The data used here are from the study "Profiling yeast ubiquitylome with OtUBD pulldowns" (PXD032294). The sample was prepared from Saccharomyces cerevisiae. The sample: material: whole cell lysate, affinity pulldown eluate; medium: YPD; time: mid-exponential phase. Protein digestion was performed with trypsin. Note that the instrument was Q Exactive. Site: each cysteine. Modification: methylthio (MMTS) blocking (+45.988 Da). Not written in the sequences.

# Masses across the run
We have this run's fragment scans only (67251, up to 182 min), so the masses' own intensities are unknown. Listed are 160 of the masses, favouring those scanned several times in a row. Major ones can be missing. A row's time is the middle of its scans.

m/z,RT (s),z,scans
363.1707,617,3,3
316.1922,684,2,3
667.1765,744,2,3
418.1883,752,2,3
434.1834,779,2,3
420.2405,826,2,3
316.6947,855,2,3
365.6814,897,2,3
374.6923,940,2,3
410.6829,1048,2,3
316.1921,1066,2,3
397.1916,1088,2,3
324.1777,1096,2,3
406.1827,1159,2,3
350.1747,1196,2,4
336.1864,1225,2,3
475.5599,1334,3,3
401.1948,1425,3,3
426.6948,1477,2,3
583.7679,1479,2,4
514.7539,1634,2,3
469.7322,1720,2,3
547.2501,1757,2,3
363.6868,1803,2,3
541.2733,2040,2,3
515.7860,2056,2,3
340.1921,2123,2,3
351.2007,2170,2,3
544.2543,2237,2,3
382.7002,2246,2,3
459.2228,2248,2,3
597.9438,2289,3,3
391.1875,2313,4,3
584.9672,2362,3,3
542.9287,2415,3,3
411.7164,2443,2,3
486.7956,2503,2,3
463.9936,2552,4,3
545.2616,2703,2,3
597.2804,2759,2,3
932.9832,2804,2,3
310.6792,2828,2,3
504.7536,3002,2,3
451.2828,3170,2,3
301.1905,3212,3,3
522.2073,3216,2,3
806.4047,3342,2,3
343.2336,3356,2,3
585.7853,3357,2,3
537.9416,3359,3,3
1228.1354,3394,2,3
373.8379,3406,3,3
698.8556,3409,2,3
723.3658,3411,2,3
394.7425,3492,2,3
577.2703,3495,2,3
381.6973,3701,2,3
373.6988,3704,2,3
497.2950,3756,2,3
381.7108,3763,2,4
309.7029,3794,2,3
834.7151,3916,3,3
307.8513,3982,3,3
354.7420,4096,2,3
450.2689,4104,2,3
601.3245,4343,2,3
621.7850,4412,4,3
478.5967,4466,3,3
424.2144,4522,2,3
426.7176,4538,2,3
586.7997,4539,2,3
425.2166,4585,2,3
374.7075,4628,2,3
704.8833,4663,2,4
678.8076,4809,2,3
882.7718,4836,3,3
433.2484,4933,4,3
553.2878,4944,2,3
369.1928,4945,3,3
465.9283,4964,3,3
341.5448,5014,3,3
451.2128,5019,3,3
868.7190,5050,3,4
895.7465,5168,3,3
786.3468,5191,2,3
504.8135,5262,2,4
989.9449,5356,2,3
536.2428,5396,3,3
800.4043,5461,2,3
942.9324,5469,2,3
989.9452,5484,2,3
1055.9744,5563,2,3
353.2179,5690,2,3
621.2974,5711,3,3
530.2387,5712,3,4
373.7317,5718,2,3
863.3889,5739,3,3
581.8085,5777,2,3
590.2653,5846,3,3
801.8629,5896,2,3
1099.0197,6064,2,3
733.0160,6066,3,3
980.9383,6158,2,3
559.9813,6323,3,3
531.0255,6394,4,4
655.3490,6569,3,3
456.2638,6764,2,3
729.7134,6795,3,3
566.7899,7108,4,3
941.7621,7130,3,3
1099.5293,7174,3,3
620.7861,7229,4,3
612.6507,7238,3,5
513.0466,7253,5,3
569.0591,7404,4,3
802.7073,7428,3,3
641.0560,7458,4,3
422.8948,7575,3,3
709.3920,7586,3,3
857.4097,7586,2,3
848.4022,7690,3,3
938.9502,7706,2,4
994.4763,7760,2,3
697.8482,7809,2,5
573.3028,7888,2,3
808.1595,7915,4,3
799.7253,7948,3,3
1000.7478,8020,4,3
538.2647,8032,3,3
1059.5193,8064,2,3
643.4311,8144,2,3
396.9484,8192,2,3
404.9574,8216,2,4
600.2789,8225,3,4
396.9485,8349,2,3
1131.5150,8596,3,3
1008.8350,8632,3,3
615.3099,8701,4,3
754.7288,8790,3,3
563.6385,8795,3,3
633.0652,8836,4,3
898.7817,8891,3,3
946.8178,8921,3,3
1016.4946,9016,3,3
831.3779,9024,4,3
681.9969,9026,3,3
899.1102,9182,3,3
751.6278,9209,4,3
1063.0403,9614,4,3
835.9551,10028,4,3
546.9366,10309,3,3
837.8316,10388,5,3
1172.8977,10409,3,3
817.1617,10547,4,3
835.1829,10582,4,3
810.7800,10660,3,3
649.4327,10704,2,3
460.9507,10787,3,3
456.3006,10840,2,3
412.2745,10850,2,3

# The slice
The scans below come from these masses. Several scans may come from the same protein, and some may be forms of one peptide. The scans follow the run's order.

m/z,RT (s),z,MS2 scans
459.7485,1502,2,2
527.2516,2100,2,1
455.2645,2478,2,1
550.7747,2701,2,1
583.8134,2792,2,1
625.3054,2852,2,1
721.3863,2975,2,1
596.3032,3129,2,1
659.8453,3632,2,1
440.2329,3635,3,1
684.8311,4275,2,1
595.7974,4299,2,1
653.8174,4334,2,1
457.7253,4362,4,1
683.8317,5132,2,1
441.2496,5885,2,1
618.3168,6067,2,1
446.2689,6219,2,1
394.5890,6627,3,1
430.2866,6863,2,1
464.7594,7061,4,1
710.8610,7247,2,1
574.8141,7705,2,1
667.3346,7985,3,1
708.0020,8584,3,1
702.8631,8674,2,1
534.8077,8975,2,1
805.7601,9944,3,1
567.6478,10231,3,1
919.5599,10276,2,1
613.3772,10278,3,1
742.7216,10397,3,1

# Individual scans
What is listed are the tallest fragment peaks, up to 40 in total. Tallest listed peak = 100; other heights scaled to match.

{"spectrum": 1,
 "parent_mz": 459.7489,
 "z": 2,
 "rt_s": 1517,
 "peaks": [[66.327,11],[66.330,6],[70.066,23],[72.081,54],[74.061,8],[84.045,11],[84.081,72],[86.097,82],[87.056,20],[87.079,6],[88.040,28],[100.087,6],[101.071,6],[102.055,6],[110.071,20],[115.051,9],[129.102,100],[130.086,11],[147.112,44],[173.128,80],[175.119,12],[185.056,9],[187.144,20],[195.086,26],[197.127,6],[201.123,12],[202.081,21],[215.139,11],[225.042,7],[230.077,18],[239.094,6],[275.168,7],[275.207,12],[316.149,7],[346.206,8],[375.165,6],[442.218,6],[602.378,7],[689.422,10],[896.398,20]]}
Assignment: NDSDLVKK 95%
Peak annotations: {"147.112": "y1", "275.207": "y2", "602.378": "y5", "689.422": "y6", "230.077": "b2", "129.102": "y1-H2O", "130.086": "y1-NH3", "87.056": "a1", "202.081": "a2", "316.149": "int(SDL)", "72.081": "V immonium", "84.081": "K-NH3 immonium", "86.097": "L/I immonium", "88.040": "D immonium"}

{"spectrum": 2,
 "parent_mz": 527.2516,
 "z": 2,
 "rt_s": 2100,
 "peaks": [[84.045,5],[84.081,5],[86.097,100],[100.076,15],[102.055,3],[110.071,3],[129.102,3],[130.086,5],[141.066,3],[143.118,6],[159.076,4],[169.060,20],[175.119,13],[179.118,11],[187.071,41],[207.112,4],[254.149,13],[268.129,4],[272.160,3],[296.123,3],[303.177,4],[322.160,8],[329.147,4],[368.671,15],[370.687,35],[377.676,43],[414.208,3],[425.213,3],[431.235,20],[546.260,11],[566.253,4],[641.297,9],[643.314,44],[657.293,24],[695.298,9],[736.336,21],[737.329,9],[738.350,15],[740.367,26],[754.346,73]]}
Assignment: unidentified

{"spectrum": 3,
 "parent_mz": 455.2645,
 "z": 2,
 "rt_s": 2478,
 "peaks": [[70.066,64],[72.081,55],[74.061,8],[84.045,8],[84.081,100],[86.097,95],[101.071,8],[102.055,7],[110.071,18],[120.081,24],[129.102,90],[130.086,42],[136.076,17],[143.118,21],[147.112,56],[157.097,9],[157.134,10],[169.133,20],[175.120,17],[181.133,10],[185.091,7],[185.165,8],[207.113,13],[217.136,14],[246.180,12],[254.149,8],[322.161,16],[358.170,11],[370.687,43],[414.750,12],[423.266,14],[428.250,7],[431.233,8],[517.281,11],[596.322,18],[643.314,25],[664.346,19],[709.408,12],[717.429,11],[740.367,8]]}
Assignment: no peptide assigned

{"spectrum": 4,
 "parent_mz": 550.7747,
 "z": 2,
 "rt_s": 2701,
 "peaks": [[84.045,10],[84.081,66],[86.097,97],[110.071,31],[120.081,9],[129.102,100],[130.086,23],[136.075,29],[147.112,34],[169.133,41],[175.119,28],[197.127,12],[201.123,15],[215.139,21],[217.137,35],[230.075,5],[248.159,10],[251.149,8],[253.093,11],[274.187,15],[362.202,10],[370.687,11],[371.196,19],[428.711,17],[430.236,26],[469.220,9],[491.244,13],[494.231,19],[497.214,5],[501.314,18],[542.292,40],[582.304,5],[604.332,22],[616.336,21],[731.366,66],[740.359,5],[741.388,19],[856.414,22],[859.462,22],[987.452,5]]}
Assignment: LMDHLENTK 99%
Peak annotations: {"147.112": "y1", "248.159": "y2", "362.202": "y3", "491.244": "y4", "604.332": "y5", "741.388": "y6", "371.196": "y6(2+)", "856.414": "y7", "428.711": "y7(2+)", "987.452": "y8", "494.231": "y8(2+)", "497.214": "b4", "129.102": "y1-H2O", "130.086": "y1-NH3", "217.137": "a2", "469.220": "a4", "84.045": "E-H2O immonium", "84.081": "K-NH3 immonium", "86.097": "L/I immonium", "110.071": "H immonium"}

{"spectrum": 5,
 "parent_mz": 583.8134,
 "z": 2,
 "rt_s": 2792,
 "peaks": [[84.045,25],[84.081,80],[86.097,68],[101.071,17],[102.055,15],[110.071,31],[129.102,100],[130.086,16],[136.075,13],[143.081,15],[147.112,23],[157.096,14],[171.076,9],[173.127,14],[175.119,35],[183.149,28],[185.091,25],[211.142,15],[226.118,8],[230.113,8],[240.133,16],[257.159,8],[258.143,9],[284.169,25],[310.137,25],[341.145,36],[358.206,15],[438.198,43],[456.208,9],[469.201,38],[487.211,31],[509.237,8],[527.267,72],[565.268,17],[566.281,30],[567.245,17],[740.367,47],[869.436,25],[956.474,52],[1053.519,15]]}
Assignment: LPSTDQLQHK 99%
Peak annotations: {"147.112": "y1", "284.169": "y2", "869.436": "y7", "956.474": "y8", "1053.519": "y9", "527.267": "y9(2+)", "211.142": "b2", "129.102": "y1-H2O", "130.086": "y1-NH3", "183.149": "a2", "84.045": "Q-NH3 immonium", "84.081": "K-NH3 immonium", "86.097": "L/I immonium", "101.071": "Q immonium", "110.071": "H immonium"}

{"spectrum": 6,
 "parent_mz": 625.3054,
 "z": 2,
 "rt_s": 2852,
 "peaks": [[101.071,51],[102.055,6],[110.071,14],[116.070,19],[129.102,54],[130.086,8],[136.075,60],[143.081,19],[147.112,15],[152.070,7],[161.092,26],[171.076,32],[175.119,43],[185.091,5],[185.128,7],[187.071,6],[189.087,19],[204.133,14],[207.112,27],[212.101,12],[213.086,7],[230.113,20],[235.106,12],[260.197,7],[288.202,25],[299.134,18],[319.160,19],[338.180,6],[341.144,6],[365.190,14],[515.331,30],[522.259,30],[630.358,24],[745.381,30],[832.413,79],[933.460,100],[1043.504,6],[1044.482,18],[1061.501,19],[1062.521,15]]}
Assignment: STQTSDDNIIR 99%
Peak annotations: {"175.119": "y1", "288.202": "y2", "515.331": "y4", "630.358": "y5", "745.381": "y6", "832.413": "y7", "933.460": "y8", "189.087": "b2", "1043.504": "y9-H2O", "522.259": "y9-H2O(2+)", "171.076": "b2-H2O", "299.134": "b3-H2O", "161.092": "a2", "212.101": "int(TQ-H2O)", "230.113": "int(TQ)", "101.071": "Q immonium"}

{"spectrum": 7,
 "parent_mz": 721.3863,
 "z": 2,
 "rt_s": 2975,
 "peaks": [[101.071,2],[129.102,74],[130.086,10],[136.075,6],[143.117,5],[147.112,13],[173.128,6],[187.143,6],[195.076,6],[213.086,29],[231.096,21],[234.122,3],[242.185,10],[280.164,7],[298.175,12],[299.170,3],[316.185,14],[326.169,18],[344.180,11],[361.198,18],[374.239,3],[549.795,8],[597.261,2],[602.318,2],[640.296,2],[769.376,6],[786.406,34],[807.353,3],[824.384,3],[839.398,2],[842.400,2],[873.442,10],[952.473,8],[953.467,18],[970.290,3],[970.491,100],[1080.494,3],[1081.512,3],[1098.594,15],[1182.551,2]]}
Assignment: (ac)-STIKPSPSNNNLK 99%
Peak annotations: {"147.112": "y1", "374.239": "y3", "602.318": "y5", "786.406": "y7", "873.442": "y8", "970.491": "y9", "1098.594": "y10", "549.795": "y10(2+)", "231.096": "b2", "344.180": "b3", "129.102": "y1-H2O", "130.086": "y1-NH3", "242.185": "y2-H2O", "769.376": "y7-NH3", "952.473": "y9-H2O", "953.467": "y9-NH3", "213.086": "b2-H2O", "326.169": "b3-H2O", "316.185": "a3", "597.261": "int(PSPSNN)"}

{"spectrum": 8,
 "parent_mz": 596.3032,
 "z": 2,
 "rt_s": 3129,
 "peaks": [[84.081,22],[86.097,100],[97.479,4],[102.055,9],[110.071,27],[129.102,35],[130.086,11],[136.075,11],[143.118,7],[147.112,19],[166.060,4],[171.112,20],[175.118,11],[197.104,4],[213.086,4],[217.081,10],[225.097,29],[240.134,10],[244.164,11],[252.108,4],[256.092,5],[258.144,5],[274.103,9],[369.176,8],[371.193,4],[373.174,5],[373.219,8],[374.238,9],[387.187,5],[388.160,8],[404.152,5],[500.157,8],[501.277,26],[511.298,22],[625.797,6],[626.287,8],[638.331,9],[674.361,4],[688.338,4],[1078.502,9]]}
Assignment: unassigned

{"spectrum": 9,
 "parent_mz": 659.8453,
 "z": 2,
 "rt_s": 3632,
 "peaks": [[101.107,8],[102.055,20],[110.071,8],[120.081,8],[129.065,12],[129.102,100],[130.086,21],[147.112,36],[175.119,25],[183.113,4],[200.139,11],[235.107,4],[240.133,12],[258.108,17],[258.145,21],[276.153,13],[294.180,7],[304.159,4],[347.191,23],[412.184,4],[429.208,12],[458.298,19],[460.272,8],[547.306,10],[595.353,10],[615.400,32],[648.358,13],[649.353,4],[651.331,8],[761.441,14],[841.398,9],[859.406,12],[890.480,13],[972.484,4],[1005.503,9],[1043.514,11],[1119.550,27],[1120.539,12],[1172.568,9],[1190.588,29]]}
Assignment: KANDELTSLAEK 99%
Peak annotations: {"147.112": "y1", "276.153": "y2", "347.191": "y3", "460.272": "y4", "547.306": "y5", "648.358": "y6", "761.441": "y7", "890.480": "y8", "1005.503": "y9", "1119.550": "y10", "1190.588": "y11", "200.139": "b2", "429.208": "b4", "859.406": "b8", "972.484": "b9", "1172.568": "b11", "129.102": "y1-H2O", "130.086": "y1-NH3", "258.145": "y2-H2O", "183.113": "b2-NH3", "412.184": "b4-NH3", "841.398": "b8-H2O", "101.107": "a1", "651.331": "p-NH3(2+)", "102.055": "E immonium"}

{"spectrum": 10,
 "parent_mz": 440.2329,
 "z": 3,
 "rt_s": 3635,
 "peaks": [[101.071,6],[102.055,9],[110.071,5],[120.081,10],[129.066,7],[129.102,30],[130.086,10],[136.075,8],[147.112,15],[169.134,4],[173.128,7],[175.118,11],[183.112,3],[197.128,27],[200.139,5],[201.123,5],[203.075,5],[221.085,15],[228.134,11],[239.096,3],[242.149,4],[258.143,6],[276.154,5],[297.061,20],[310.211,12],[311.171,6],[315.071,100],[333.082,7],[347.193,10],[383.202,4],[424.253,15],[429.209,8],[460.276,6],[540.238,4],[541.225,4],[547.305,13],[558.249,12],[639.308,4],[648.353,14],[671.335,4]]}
Same neutral mass as scan 9, at another charge and at about the same time. Recurring here: that scan's b2, b4, y1, y2, y3, y4, y5 and y6.
Assignment: KANDELTSLAEK 99%
Peak annotations: {"147.112": "y1", "276.154": "y2", "347.193": "y3", "460.276": "y4", "547.305": "y5", "648.353": "y6", "200.139": "b2", "429.209": "b4", "558.249": "b5", "671.335": "b6", "129.102": "y1-H2O", "130.086": "y1-NH3", "258.143": "y2-H2O", "183.112": "b2-NH3", "540.238": "b5-H2O", "541.225": "b5-NH3", "102.055": "E immonium"}

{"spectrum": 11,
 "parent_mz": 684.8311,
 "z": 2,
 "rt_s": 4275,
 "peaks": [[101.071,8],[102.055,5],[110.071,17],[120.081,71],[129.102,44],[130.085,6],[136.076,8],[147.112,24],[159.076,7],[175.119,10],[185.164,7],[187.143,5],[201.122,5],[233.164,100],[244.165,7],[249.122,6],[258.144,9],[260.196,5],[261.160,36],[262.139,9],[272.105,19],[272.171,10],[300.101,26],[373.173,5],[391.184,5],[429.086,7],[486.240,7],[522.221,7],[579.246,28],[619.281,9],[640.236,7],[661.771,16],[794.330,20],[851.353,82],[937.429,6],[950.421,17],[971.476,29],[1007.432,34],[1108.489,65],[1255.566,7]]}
Assignment: IFTGVGSQGMEDK 90%
Peak annotations: {"147.112": "y1", "262.139": "y2", "391.184": "y3", "522.221": "y4", "579.246": "y5", "794.330": "y7", "851.353": "y8", "950.421": "y9", "1007.432": "y10", "1108.489": "y11", "1255.566": "y12", "261.160": "b2", "129.102": "y1-H2O", "130.085": "y1-NH3", "373.173": "y3-H2O", "619.281": "y12-H2O(2+)", "233.164": "a2", "159.076": "int(TG)", "249.122": "int(FT)", "258.144": "int(TGV)", "101.071": "Q immonium", "102.055": "E immonium", "120.081": "F immonium"}

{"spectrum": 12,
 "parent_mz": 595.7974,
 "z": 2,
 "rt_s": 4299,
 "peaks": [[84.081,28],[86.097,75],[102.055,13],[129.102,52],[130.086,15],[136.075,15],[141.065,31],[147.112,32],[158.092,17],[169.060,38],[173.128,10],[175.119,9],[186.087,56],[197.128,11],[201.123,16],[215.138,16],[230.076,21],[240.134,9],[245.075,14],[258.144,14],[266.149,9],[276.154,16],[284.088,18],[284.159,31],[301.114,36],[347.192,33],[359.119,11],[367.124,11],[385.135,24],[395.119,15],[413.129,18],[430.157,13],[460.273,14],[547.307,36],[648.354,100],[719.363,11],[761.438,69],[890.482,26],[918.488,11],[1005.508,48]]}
Against scan 9, this peptide measures about 128.10 Da lighter. The peaks in common include that scan's y2, y3, y4, y5, y6, y7, y8 and y9. Moved by the same mass: scan 9's b4 to 301.114 (b3 here).
Assignment: ANDELTSLAEK 99%
Peak annotations: {"147.112": "y1", "276.154": "y2", "347.192": "y3", "460.273": "y4", "547.307": "y5", "648.354": "y6", "761.438": "y7", "890.482": "y8", "1005.508": "y9", "186.087": "b2", "301.114": "b3", "430.157": "b4", "129.102": "y1-H2O", "130.086": "y1-NH3", "258.144": "y2-H2O", "169.060": "b2-NH3", "284.088": "b3-NH3", "413.129": "b4-NH3", "158.092": "a2", "173.128": "int(SL-CO)", "197.128": "int(LT-H2O)", "201.123": "int(SL)", "215.138": "int(LT)", "230.076": "int(ND)", "245.075": "int(DE)", "359.119": "int(NDE)", "84.081": "K-NH3 immonium", "86.097": "L/I immonium", "102.055": "E immonium"}

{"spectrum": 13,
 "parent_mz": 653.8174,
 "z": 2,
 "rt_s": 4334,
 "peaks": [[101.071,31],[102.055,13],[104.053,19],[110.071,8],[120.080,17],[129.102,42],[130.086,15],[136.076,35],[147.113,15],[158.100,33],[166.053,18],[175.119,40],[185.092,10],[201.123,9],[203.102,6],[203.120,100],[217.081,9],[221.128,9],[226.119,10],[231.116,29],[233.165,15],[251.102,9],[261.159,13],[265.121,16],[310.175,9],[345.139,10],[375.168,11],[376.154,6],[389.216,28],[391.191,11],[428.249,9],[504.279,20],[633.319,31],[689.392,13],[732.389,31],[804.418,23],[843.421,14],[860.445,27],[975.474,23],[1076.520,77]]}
Assignment: MVTDQVELTDR 99%
Peak annotations: {"175.119": "y1", "391.191": "y3", "504.279": "y4", "633.319": "y5", "732.389": "y6", "860.445": "y7", "975.474": "y8", "1076.520": "y9", "231.116": "b2", "843.421": "y7-NH3", "203.120": "a2", "201.123": "int(VT)", "217.081": "int(TD)", "345.139": "int(TDQ)", "101.071": "Q immonium", "102.055": "E immonium", "104.053": "M immonium"}

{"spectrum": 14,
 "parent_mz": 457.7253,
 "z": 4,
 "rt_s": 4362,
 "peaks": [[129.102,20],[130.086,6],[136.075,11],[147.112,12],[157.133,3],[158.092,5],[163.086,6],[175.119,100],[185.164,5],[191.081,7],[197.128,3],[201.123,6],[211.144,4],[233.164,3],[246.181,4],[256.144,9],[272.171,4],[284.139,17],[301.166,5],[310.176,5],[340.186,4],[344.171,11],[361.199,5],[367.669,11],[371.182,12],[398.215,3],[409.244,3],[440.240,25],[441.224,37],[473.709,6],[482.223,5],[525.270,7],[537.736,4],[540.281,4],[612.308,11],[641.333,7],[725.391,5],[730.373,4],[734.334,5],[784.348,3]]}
Assignment: HRDPNNPDQLTMYVK 99%
Peak annotations: {"147.112": "y1", "246.181": "y2", "409.244": "y3", "540.281": "y4", "641.333": "y5", "734.334": "b6", "367.669": "b6(2+)", "473.709": "b8(2+)", "537.736": "b9(2+)", "129.102": "y1-H2O", "130.086": "y1-NH3", "136.075": "Y immonium"}

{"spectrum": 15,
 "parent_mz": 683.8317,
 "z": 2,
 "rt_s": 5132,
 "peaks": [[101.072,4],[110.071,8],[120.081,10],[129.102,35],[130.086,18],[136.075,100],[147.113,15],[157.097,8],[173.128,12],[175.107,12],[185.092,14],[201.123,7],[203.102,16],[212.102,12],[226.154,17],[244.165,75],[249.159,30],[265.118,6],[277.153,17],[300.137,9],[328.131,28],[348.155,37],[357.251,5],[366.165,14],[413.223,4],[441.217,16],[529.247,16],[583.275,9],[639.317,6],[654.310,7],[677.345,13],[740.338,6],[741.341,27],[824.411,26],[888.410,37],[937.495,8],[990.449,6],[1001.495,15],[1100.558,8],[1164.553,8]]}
Assignment: TTYLFSATM(ox)TSK 99%
Peak annotations: {"147.113": "y1", "583.275": "y5", "654.310": "y6", "741.341": "y7", "888.410": "y8", "1001.495": "y9", "1164.553": "y10", "203.102": "b2", "366.165": "b3", "129.102": "y1-H2O", "130.086": "y1-NH3", "677.345": "y7-CH4SO", "824.411": "y8-CH4SO", "937.495": "y9-CH4SO", "1100.558": "y10-CH4SO", "185.092": "b2-H2O", "348.155": "b3-H2O", "175.107": "a2", "249.159": "int(YL-CO)", "265.118": "int(TY)", "277.153": "int(YL)", "120.081": "F immonium", "136.075": "Y immonium"}

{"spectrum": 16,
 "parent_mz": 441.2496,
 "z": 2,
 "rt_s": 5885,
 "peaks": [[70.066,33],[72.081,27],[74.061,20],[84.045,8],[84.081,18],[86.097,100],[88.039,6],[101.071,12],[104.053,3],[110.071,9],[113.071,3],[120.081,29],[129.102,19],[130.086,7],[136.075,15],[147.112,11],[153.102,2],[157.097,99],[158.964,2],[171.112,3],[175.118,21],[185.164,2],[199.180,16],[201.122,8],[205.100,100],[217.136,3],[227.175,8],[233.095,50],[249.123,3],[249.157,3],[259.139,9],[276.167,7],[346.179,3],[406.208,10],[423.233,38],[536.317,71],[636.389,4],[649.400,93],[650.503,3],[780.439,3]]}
Assignment: TMIIFTR 99%
Peak annotations: {"175.118": "y1", "276.167": "y2", "423.233": "y3", "536.317": "y4", "649.400": "y5", "780.439": "y6", "233.095": "b2", "346.179": "b3", "259.139": "y2-NH3", "406.208": "y3-NH3", "74.061": "a1", "205.100": "a2", "199.180": "int(II-CO)", "227.175": "int(II)", "249.123": "int(FT)", "86.097": "L/I immonium", "104.053": "M immonium", "120.081": "F immonium"}

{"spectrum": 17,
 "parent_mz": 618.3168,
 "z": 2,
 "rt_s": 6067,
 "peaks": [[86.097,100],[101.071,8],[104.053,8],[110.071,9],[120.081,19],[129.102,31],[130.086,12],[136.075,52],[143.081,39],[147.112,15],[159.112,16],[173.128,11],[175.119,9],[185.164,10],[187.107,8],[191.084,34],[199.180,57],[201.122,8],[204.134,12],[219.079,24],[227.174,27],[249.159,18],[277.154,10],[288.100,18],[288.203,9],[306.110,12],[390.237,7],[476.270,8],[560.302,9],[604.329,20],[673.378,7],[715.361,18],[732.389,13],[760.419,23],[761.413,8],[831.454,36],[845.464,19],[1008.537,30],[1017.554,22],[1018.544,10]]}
Assignment: SMSVASLDQLGK 99%
Peak annotations: {"147.112": "y1", "204.134": "y2", "560.302": "y5", "760.419": "y7", "831.454": "y8", "1017.554": "y10", "219.079": "b2", "306.110": "b3", "129.102": "y1-H2O", "130.086": "y1-NH3", "187.107": "y2-NH3", "288.100": "b3-H2O", "191.084": "a2", "173.128": "int(SL-CO)", "201.122": "int(SL)", "86.097": "L/I immonium", "101.071": "Q immonium", "104.053": "M immonium"}

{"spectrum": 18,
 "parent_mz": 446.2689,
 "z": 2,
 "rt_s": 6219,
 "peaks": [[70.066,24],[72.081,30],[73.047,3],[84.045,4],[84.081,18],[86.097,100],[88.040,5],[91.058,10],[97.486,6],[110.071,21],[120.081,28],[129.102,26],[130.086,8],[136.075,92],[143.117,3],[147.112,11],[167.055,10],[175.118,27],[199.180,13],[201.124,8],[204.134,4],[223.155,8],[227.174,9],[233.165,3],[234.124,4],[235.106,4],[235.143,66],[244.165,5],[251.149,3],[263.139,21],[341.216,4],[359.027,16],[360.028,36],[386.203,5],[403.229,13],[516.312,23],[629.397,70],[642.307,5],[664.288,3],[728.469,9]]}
Assignment: YVLLLDR 99%
Peak annotations: {"175.118": "y1", "403.229": "y3", "516.312": "y4", "629.397": "y5", "728.469": "y6", "263.139": "b2", "386.203": "y3-NH3", "235.143": "a2", "199.180": "int(LL-CO)", "227.174": "int(LL)", "72.081": "V immonium", "86.097": "L/I immonium", "88.040": "D immonium", "136.075": "Y immonium"}

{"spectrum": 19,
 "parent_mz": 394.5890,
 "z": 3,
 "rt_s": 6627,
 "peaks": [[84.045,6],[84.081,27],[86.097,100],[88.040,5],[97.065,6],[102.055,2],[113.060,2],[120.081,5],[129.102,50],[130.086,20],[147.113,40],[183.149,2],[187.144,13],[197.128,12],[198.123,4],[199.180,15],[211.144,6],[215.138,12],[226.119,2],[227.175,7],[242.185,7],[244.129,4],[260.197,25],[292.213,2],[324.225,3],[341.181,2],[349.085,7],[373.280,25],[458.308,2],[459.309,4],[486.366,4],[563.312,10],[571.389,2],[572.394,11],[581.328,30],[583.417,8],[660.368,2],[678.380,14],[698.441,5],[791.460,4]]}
Assignment: ELLKDPLILK 99%
Peak annotations: {"147.113": "y1", "260.197": "y2", "373.280": "y3", "187.144": "y3(2+)", "486.366": "y4", "583.417": "y5", "292.213": "y5(2+)", "698.441": "y6", "129.102": "y1-H2O", "130.086": "y1-NH3", "242.185": "y2-H2O", "581.328": "b5-H2O", "678.380": "b6-H2O", "791.460": "b7-H2O", "102.055": "a1", "215.138": "a2", "183.149": "int(PL-CO)", "199.180": "int(LL-CO)", "211.144": "int(PL)", "227.175": "int(LL)", "244.129": "int(KD)", "324.225": "int(PLI)", "341.181": "int(KDP)", "84.045": "E-H2O immonium", "84.081": "K-NH3 immonium", "86.097": "L/I immonium", "88.040": "D immonium"}

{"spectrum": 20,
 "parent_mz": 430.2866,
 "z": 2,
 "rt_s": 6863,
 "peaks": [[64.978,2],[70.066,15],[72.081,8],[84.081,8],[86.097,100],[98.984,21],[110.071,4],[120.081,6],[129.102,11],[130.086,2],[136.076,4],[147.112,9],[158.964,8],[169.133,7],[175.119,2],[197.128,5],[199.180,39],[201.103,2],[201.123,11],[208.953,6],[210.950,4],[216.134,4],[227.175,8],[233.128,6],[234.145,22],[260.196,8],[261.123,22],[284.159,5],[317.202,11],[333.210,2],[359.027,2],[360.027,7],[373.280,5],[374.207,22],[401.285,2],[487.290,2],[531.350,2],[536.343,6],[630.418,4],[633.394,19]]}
Assignment: LLPYILK 85%; alternatively other 15%
Peak annotations: {"147.112": "y1", "260.196": "y2", "373.280": "y3", "536.343": "y4", "633.394": "y5", "317.202": "y5(2+)", "227.175": "b2", "487.290": "b4", "129.102": "y1-H2O", "130.086": "y1-NH3", "199.180": "a2", "233.128": "int(PY-CO)", "261.123": "int(PY)", "374.207": "int(LPY)", "70.066": "P immonium", "84.081": "K-NH3 immonium", "86.097": "L/I immonium", "136.076": "Y immonium"}

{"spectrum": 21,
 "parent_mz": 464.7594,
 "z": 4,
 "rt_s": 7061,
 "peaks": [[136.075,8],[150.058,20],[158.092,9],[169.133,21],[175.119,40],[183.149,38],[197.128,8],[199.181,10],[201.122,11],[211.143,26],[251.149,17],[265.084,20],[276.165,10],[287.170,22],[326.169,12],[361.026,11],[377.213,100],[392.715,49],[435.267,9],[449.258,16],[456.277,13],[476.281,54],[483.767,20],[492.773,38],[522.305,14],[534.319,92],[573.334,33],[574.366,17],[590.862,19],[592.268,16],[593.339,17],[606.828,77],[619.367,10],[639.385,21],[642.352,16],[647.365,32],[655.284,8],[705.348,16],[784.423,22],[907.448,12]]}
Assignment: RPFFVHLSIDAPVTTR 99%
Peak annotations: {"175.119": "y1", "276.165": "y2", "377.213": "y3", "476.281": "y4", "573.334": "y5", "287.170": "y5(2+)", "647.365": "b5", "784.423": "b6", "392.715": "b6(2+)", "449.258": "b7(2+)", "492.773": "b8(2+)", "606.828": "b10(2+)", "642.352": "b11(2+)", "158.092": "y1-NH3", "483.767": "b8-H2O(2+)", "619.367": "a5", "169.133": "int(PV-CO)", "197.128": "int(PV)", "201.122": "int(LS)", "251.149": "int(HL)"}

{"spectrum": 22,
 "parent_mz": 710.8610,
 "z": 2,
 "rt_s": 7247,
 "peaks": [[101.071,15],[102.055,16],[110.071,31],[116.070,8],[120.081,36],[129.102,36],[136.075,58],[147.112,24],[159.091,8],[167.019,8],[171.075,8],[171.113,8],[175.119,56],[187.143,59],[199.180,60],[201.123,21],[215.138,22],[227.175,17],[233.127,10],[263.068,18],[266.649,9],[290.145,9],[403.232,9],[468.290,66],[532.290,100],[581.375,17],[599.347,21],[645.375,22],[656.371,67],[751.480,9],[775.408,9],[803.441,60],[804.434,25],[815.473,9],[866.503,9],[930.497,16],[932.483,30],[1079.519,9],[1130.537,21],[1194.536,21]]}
Assignment: LLDM(ox)EFGPVLDR 99%
Peak annotations: {"175.119": "y1", "290.145": "y2", "403.232": "y3", "599.347": "y5", "656.371": "y6", "803.441": "y7", "932.483": "y8", "1079.519": "y9", "1194.536": "y10", "227.175": "b2", "199.180": "a2", "102.055": "E immonium", "120.081": "F immonium"}

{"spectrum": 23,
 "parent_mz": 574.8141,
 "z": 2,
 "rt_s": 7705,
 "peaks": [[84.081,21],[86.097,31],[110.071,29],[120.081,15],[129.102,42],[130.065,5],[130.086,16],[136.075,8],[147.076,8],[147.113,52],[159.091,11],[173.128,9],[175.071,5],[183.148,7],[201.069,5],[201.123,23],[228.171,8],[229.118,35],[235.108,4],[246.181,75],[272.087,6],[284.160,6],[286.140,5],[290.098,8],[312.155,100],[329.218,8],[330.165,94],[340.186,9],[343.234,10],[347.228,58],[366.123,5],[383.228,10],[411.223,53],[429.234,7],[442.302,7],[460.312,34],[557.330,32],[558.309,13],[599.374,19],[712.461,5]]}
Assignment: SSDFLPIELK 99%
Peak annotations: {"147.113": "y1", "599.374": "y5", "712.461": "y6", "175.071": "b2", "290.098": "b3", "129.102": "y1-H2O", "130.086": "y1-NH3", "272.087": "b3-H2O", "147.076": "a2", "84.081": "K-NH3 immonium", "86.097": "L/I immonium", "120.081": "F immonium"}

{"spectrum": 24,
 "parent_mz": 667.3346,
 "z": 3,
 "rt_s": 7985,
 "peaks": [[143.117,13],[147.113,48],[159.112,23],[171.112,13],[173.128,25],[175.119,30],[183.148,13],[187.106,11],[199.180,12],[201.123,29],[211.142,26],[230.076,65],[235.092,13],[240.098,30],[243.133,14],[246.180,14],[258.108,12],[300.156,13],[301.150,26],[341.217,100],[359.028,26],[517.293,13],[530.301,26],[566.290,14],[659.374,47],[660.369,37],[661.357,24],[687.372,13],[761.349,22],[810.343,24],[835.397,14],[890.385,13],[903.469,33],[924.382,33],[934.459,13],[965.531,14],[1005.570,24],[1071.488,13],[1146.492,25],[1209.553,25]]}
Assignment: IGELAGHLATINCMQINR 90%
Peak annotations: {"175.119": "y1", "530.301": "y4", "810.343": "y6", "924.382": "y7", "1209.553": "y10", "171.112": "b2", "300.156": "b3", "143.117": "a2"}

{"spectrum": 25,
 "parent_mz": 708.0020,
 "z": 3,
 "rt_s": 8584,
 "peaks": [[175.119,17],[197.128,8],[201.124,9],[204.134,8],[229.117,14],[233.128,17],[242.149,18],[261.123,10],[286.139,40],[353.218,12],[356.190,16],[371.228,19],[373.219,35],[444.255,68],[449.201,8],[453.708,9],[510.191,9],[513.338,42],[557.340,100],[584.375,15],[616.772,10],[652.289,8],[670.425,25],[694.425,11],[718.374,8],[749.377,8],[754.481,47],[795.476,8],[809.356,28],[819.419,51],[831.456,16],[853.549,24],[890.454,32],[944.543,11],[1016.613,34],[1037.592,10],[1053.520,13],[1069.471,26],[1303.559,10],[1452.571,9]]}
Assignment: LWHDQEPYYACILAPTR 99%
Peak annotations: {"175.119": "y1", "373.219": "y3", "444.255": "y4", "557.340": "y5", "670.425": "y6", "819.419": "y7", "890.454": "y8", "1053.520": "y9", "809.356": "b6", "453.708": "b7(2+)", "1069.471": "b8", "616.772": "b9(2+)", "652.289": "b10(2+)", "1452.571": "b11", "356.190": "y3-NH3", "233.128": "int(PY-CO)", "261.123": "int(PY)", "510.191": "int(HDQE)"}

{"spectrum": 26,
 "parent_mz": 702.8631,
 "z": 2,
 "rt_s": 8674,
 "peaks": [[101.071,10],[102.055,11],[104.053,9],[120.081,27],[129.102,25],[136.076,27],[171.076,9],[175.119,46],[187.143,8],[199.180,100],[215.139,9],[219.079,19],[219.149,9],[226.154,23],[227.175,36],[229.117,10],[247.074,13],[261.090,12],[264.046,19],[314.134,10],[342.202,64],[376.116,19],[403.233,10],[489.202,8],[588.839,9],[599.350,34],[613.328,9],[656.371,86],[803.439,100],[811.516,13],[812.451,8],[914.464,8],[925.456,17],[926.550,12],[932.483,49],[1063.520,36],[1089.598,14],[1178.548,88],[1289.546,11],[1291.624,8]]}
Compared with scan 22, this peptide measures about 16.00 Da lighter. The peaks in common include that scan's b2, y1, y3, y5, y6, y7 and y8. Moved by the same mass: that scan's y9 to 1063.520, y10 to 1178.548.
Assignment: LLDMEFGPVLDR 99%
Peak annotations: {"175.119": "y1", "403.233": "y3", "599.350": "y5", "656.371": "y6", "803.439": "y7", "932.483": "y8", "1063.520": "y9", "1178.548": "y10", "1291.624": "y11", "227.175": "b2", "342.202": "b3", "914.464": "y8-H2O", "199.180": "a2", "219.079": "int(DM-CO)", "229.117": "int(LD)", "247.074": "int(DM)", "261.090": "int(ME)", "376.116": "int(DME)", "489.202": "int(LDME)", "102.055": "E immonium", "104.053": "M immonium", "120.081": "F immonium"}

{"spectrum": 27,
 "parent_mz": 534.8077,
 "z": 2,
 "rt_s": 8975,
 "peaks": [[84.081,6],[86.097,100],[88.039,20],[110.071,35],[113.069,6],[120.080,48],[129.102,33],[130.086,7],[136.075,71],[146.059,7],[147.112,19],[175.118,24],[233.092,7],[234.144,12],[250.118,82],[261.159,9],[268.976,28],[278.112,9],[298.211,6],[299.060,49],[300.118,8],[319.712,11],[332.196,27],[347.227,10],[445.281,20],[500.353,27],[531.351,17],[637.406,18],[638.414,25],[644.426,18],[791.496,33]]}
Assignment: NYFLALLSK 99%
Peak annotations: {"147.112": "y1", "234.144": "y2", "347.227": "y3", "531.351": "y5", "644.426": "y6", "791.496": "y7", "278.112": "b2", "129.102": "y1-H2O", "130.086": "y1-NH3", "250.118": "a2", "261.159": "int(FL)", "298.211": "int(LAL)", "332.196": "int(FLA)", "445.281": "int(FLAL)", "84.081": "K-NH3 immonium", "86.097": "L/I immonium", "120.080": "F immonium", "136.075": "Y immonium"}

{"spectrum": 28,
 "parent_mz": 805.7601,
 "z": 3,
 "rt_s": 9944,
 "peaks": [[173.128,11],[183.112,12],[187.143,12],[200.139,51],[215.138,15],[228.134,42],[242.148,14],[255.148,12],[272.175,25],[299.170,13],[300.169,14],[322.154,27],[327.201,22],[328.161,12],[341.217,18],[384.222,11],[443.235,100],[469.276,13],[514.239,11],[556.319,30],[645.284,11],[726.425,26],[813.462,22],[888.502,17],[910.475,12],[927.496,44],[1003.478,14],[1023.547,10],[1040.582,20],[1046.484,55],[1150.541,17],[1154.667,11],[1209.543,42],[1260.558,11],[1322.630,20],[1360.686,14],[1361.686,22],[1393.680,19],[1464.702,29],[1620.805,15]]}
Assignment: NLVGVAAGLGVAAIYPHFVECLR 90%
Peak annotations: {"1046.484": "y8", "1209.543": "y9", "1322.630": "y10", "1393.680": "y11", "1464.702": "y12", "1620.805": "y14", "228.134": "b2", "327.201": "b3", "384.222": "b4", "200.139": "a2", "242.148": "int(VAA)", "299.170": "int(GVAA)", "341.217": "int(LGVA)"}

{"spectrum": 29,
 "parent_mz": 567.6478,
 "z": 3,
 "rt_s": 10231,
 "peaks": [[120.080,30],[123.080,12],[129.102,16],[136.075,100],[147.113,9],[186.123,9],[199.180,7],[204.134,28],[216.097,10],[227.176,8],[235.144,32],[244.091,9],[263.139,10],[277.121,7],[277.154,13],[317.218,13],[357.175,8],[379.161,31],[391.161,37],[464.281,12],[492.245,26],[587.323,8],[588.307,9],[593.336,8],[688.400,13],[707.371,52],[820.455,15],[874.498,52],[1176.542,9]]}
Assignment: NTYLIYLLNEFIGK 99%
Peak annotations: {"147.113": "y1", "204.134": "y2", "317.218": "y3", "464.281": "y4", "707.371": "y6", "820.455": "y7", "216.097": "b2", "379.161": "b3", "492.245": "b4", "129.102": "y1-H2O", "186.123": "y2-H2O", "587.323": "b5-H2O", "588.307": "b5-NH3", "199.180": "int(LI-CO)", "227.176": "int(LI)", "244.091": "int(NE)", "277.154": "int(YL)", "357.175": "int(LNE)", "391.161": "int(NEF)", "120.080": "F immonium", "136.075": "Y immonium"}

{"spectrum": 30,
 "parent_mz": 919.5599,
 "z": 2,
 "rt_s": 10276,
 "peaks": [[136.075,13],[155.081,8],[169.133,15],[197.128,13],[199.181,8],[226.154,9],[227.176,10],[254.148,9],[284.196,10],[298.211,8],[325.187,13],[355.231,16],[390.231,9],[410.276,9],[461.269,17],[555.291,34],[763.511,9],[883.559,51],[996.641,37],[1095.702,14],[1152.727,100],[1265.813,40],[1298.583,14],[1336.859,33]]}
Assignment: TFGPVALGVLPVILAAATK 90%
Peak annotations: {"390.231": "y4", "461.269": "y5", "883.559": "y9", "996.641": "y10", "1095.702": "y11", "1152.727": "y12", "1265.813": "y13", "1336.859": "y14", "555.291": "b6-H2O", "155.081": "int(GP)", "169.133": "int(PV-CO)", "197.128": "int(PV)", "199.181": "int(IL-CO)", "227.176": "int(IL)", "254.148": "int(GPV)", "284.196": "int(VAL)", "298.211": "int(ILA)", "325.187": "int(GPVA)"}

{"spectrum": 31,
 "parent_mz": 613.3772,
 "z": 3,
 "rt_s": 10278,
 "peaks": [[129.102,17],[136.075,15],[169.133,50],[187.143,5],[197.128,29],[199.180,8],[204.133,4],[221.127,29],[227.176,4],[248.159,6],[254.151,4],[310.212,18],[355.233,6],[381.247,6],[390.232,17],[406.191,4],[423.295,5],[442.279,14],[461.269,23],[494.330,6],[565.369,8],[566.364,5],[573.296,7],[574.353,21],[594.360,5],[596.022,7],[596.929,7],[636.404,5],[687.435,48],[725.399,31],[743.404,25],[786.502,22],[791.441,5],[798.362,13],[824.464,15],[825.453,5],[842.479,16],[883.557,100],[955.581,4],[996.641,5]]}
Same neutral mass as scan 30, at another charge and at about the same time. Shared peaks include that scan's y4, y5, y9 and y10.
Assignment: TFGPVALGVLPVILAAATK 99%
Peak annotations: {"248.159": "y2", "390.232": "y4", "461.269": "y5", "574.353": "y6", "687.435": "y7", "786.502": "y8", "883.557": "y9", "442.279": "y9(2+)", "996.641": "y10", "573.296": "b6", "743.404": "b8", "842.479": "b9", "129.102": "y1-H2O", "725.399": "b8-H2O", "824.464": "b9-H2O", "221.127": "a2", "169.133": "int(PV-CO)", "197.128": "int(PV)", "199.180": "int(IL-CO)", "227.176": "int(IL)", "254.151": "int(GPV)", "310.212": "int(VLP)", "381.247": "int(PVAL)", "423.295": "int(LPVI)", "494.330": "int(PVILA)", "565.369": "int(PVILAA)"}

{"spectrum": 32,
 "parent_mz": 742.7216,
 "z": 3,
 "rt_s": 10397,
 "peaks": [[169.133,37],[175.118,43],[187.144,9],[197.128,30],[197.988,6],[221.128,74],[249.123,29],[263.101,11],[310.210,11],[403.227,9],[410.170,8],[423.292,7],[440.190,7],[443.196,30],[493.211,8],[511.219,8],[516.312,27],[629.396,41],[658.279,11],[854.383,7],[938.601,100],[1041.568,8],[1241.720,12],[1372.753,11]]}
Assignment: TFFDFPVMDSTPVLLILDR 99%
Peak annotations: {"175.118": "y1", "403.227": "y3", "516.312": "y4", "629.396": "y5", "938.601": "y8", "1241.720": "y11", "1372.753": "y12", "249.123": "b2", "511.219": "b4", "658.279": "b5", "493.211": "b4-H2O", "221.128": "a2", "169.133": "int(PV-CO)", "197.128": "int(PV)", "263.101": "int(FD)", "310.210": "int(PVL)", "410.170": "int(FFD)", "423.292": "int(PVLL)", "443.196": "int(PVMD)"}

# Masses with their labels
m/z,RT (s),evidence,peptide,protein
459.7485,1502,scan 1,NDSDLVKK,LAC1
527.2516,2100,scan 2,unknown,-
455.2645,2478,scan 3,unknown,-
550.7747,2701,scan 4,LMDHLENTK,RRP3
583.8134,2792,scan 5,LPSTDQLQHK,FRE1
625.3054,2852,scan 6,STQTSDDNIIR,PEX17
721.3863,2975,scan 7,(ac)-STIKPSPSNNNLK,LAC1
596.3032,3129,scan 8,unknown,-
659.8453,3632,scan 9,KANDELTSLAEK,RRP3
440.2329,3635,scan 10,KANDELTSLAEK,RRP3
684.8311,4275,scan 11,IFTGVGSQGMEDK,YNR040W
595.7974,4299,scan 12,ANDELTSLAEK,RRP3
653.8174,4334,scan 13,MVTDQVELTDR,PEX17
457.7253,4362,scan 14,HRDPNNPDQLTMYVK,FRE1
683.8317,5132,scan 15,TTYLFSATM(ox)TSK,RRP3
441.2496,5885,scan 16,TMIIFTR,RRP3
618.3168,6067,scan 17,SMSVASLDQLGK,SBE22
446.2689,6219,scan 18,YVLLLDR,SBE22
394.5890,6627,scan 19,ELLKDPLILK,DSL1
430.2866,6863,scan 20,LLPYILK,DSL1
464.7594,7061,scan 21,RPFFVHLSIDAPVTTR,DCD1
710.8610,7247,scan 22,LLDM(ox)EFGPVLDR,RRP3
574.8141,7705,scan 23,SSDFLPIELK,SBE22
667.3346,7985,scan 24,IGELAGHLATINCMQINR,MDV1
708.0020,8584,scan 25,LWHDQEPYYACILAPTR,RRP3
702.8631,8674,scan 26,LLDMEFGPVLDR,RRP3
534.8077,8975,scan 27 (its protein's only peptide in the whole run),NYFLALLSK,SRS2 (rests on one peptide)
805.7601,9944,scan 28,NLVGVAAGLGVAAIYPHFVECLR,FRE1
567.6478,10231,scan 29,NTYLIYLLNEFIGK,RRP3
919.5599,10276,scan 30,TFGPVALGVLPVILAAATK,YNR040W
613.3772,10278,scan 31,TFGPVALGVLPVILAAATK,YNR040W
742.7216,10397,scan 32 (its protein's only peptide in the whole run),TFFDFPVMDSTPVLLILDR,VPS45 (rests on one peptide)

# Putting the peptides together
- Scans 1 and 7: 2 peptides of Ceramide synthase LAC1 (LAC1, P28496). These scans cover residues 2-14 and 63-70 of its 418 residues.
- Scans 4, 9, 10, 12, 15, 16, 22, 25, 26 and 29: 8 peptides of ATP-dependent rRNA helicase RRP3 (RRP3, P38712). These scans cover residues 11-22, 143-159, 210-218, 236-247, 258-269 and 309-329 of its 501 residues.
- Scans 5, 14 and 28: 3 peptides of Ferric/cupric reductase transmembrane component 1 (FRE1, P32791). These scans cover residues 471-485 and 529-561 of its 686 residues.
- Scans 6 and 13: 2 peptides of Peroxisomal membrane protein PEX17 (PEX17, P40155). These scans cover residues 107-117 and 160-170 of its 199 residues.
- Scans 11, 30 and 31: 2 peptides of Uncharacterized protein YNR040W (YNR040W, P53736). These scans cover residues 89-107 and 161-173 of its 256 residues.
- Scans 17, 18 and 23: 3 peptides of Protein SBE22 (SBE22, P38814). These scans cover residues 459-468, 515-526 and 544-550 of its 852 residues.
- Scans 19 and 20: 2 peptides of Protein transport protein DSL1 (DSL1, P53847). These scans cover residues 14-23 and 609-615 of its 754 residues.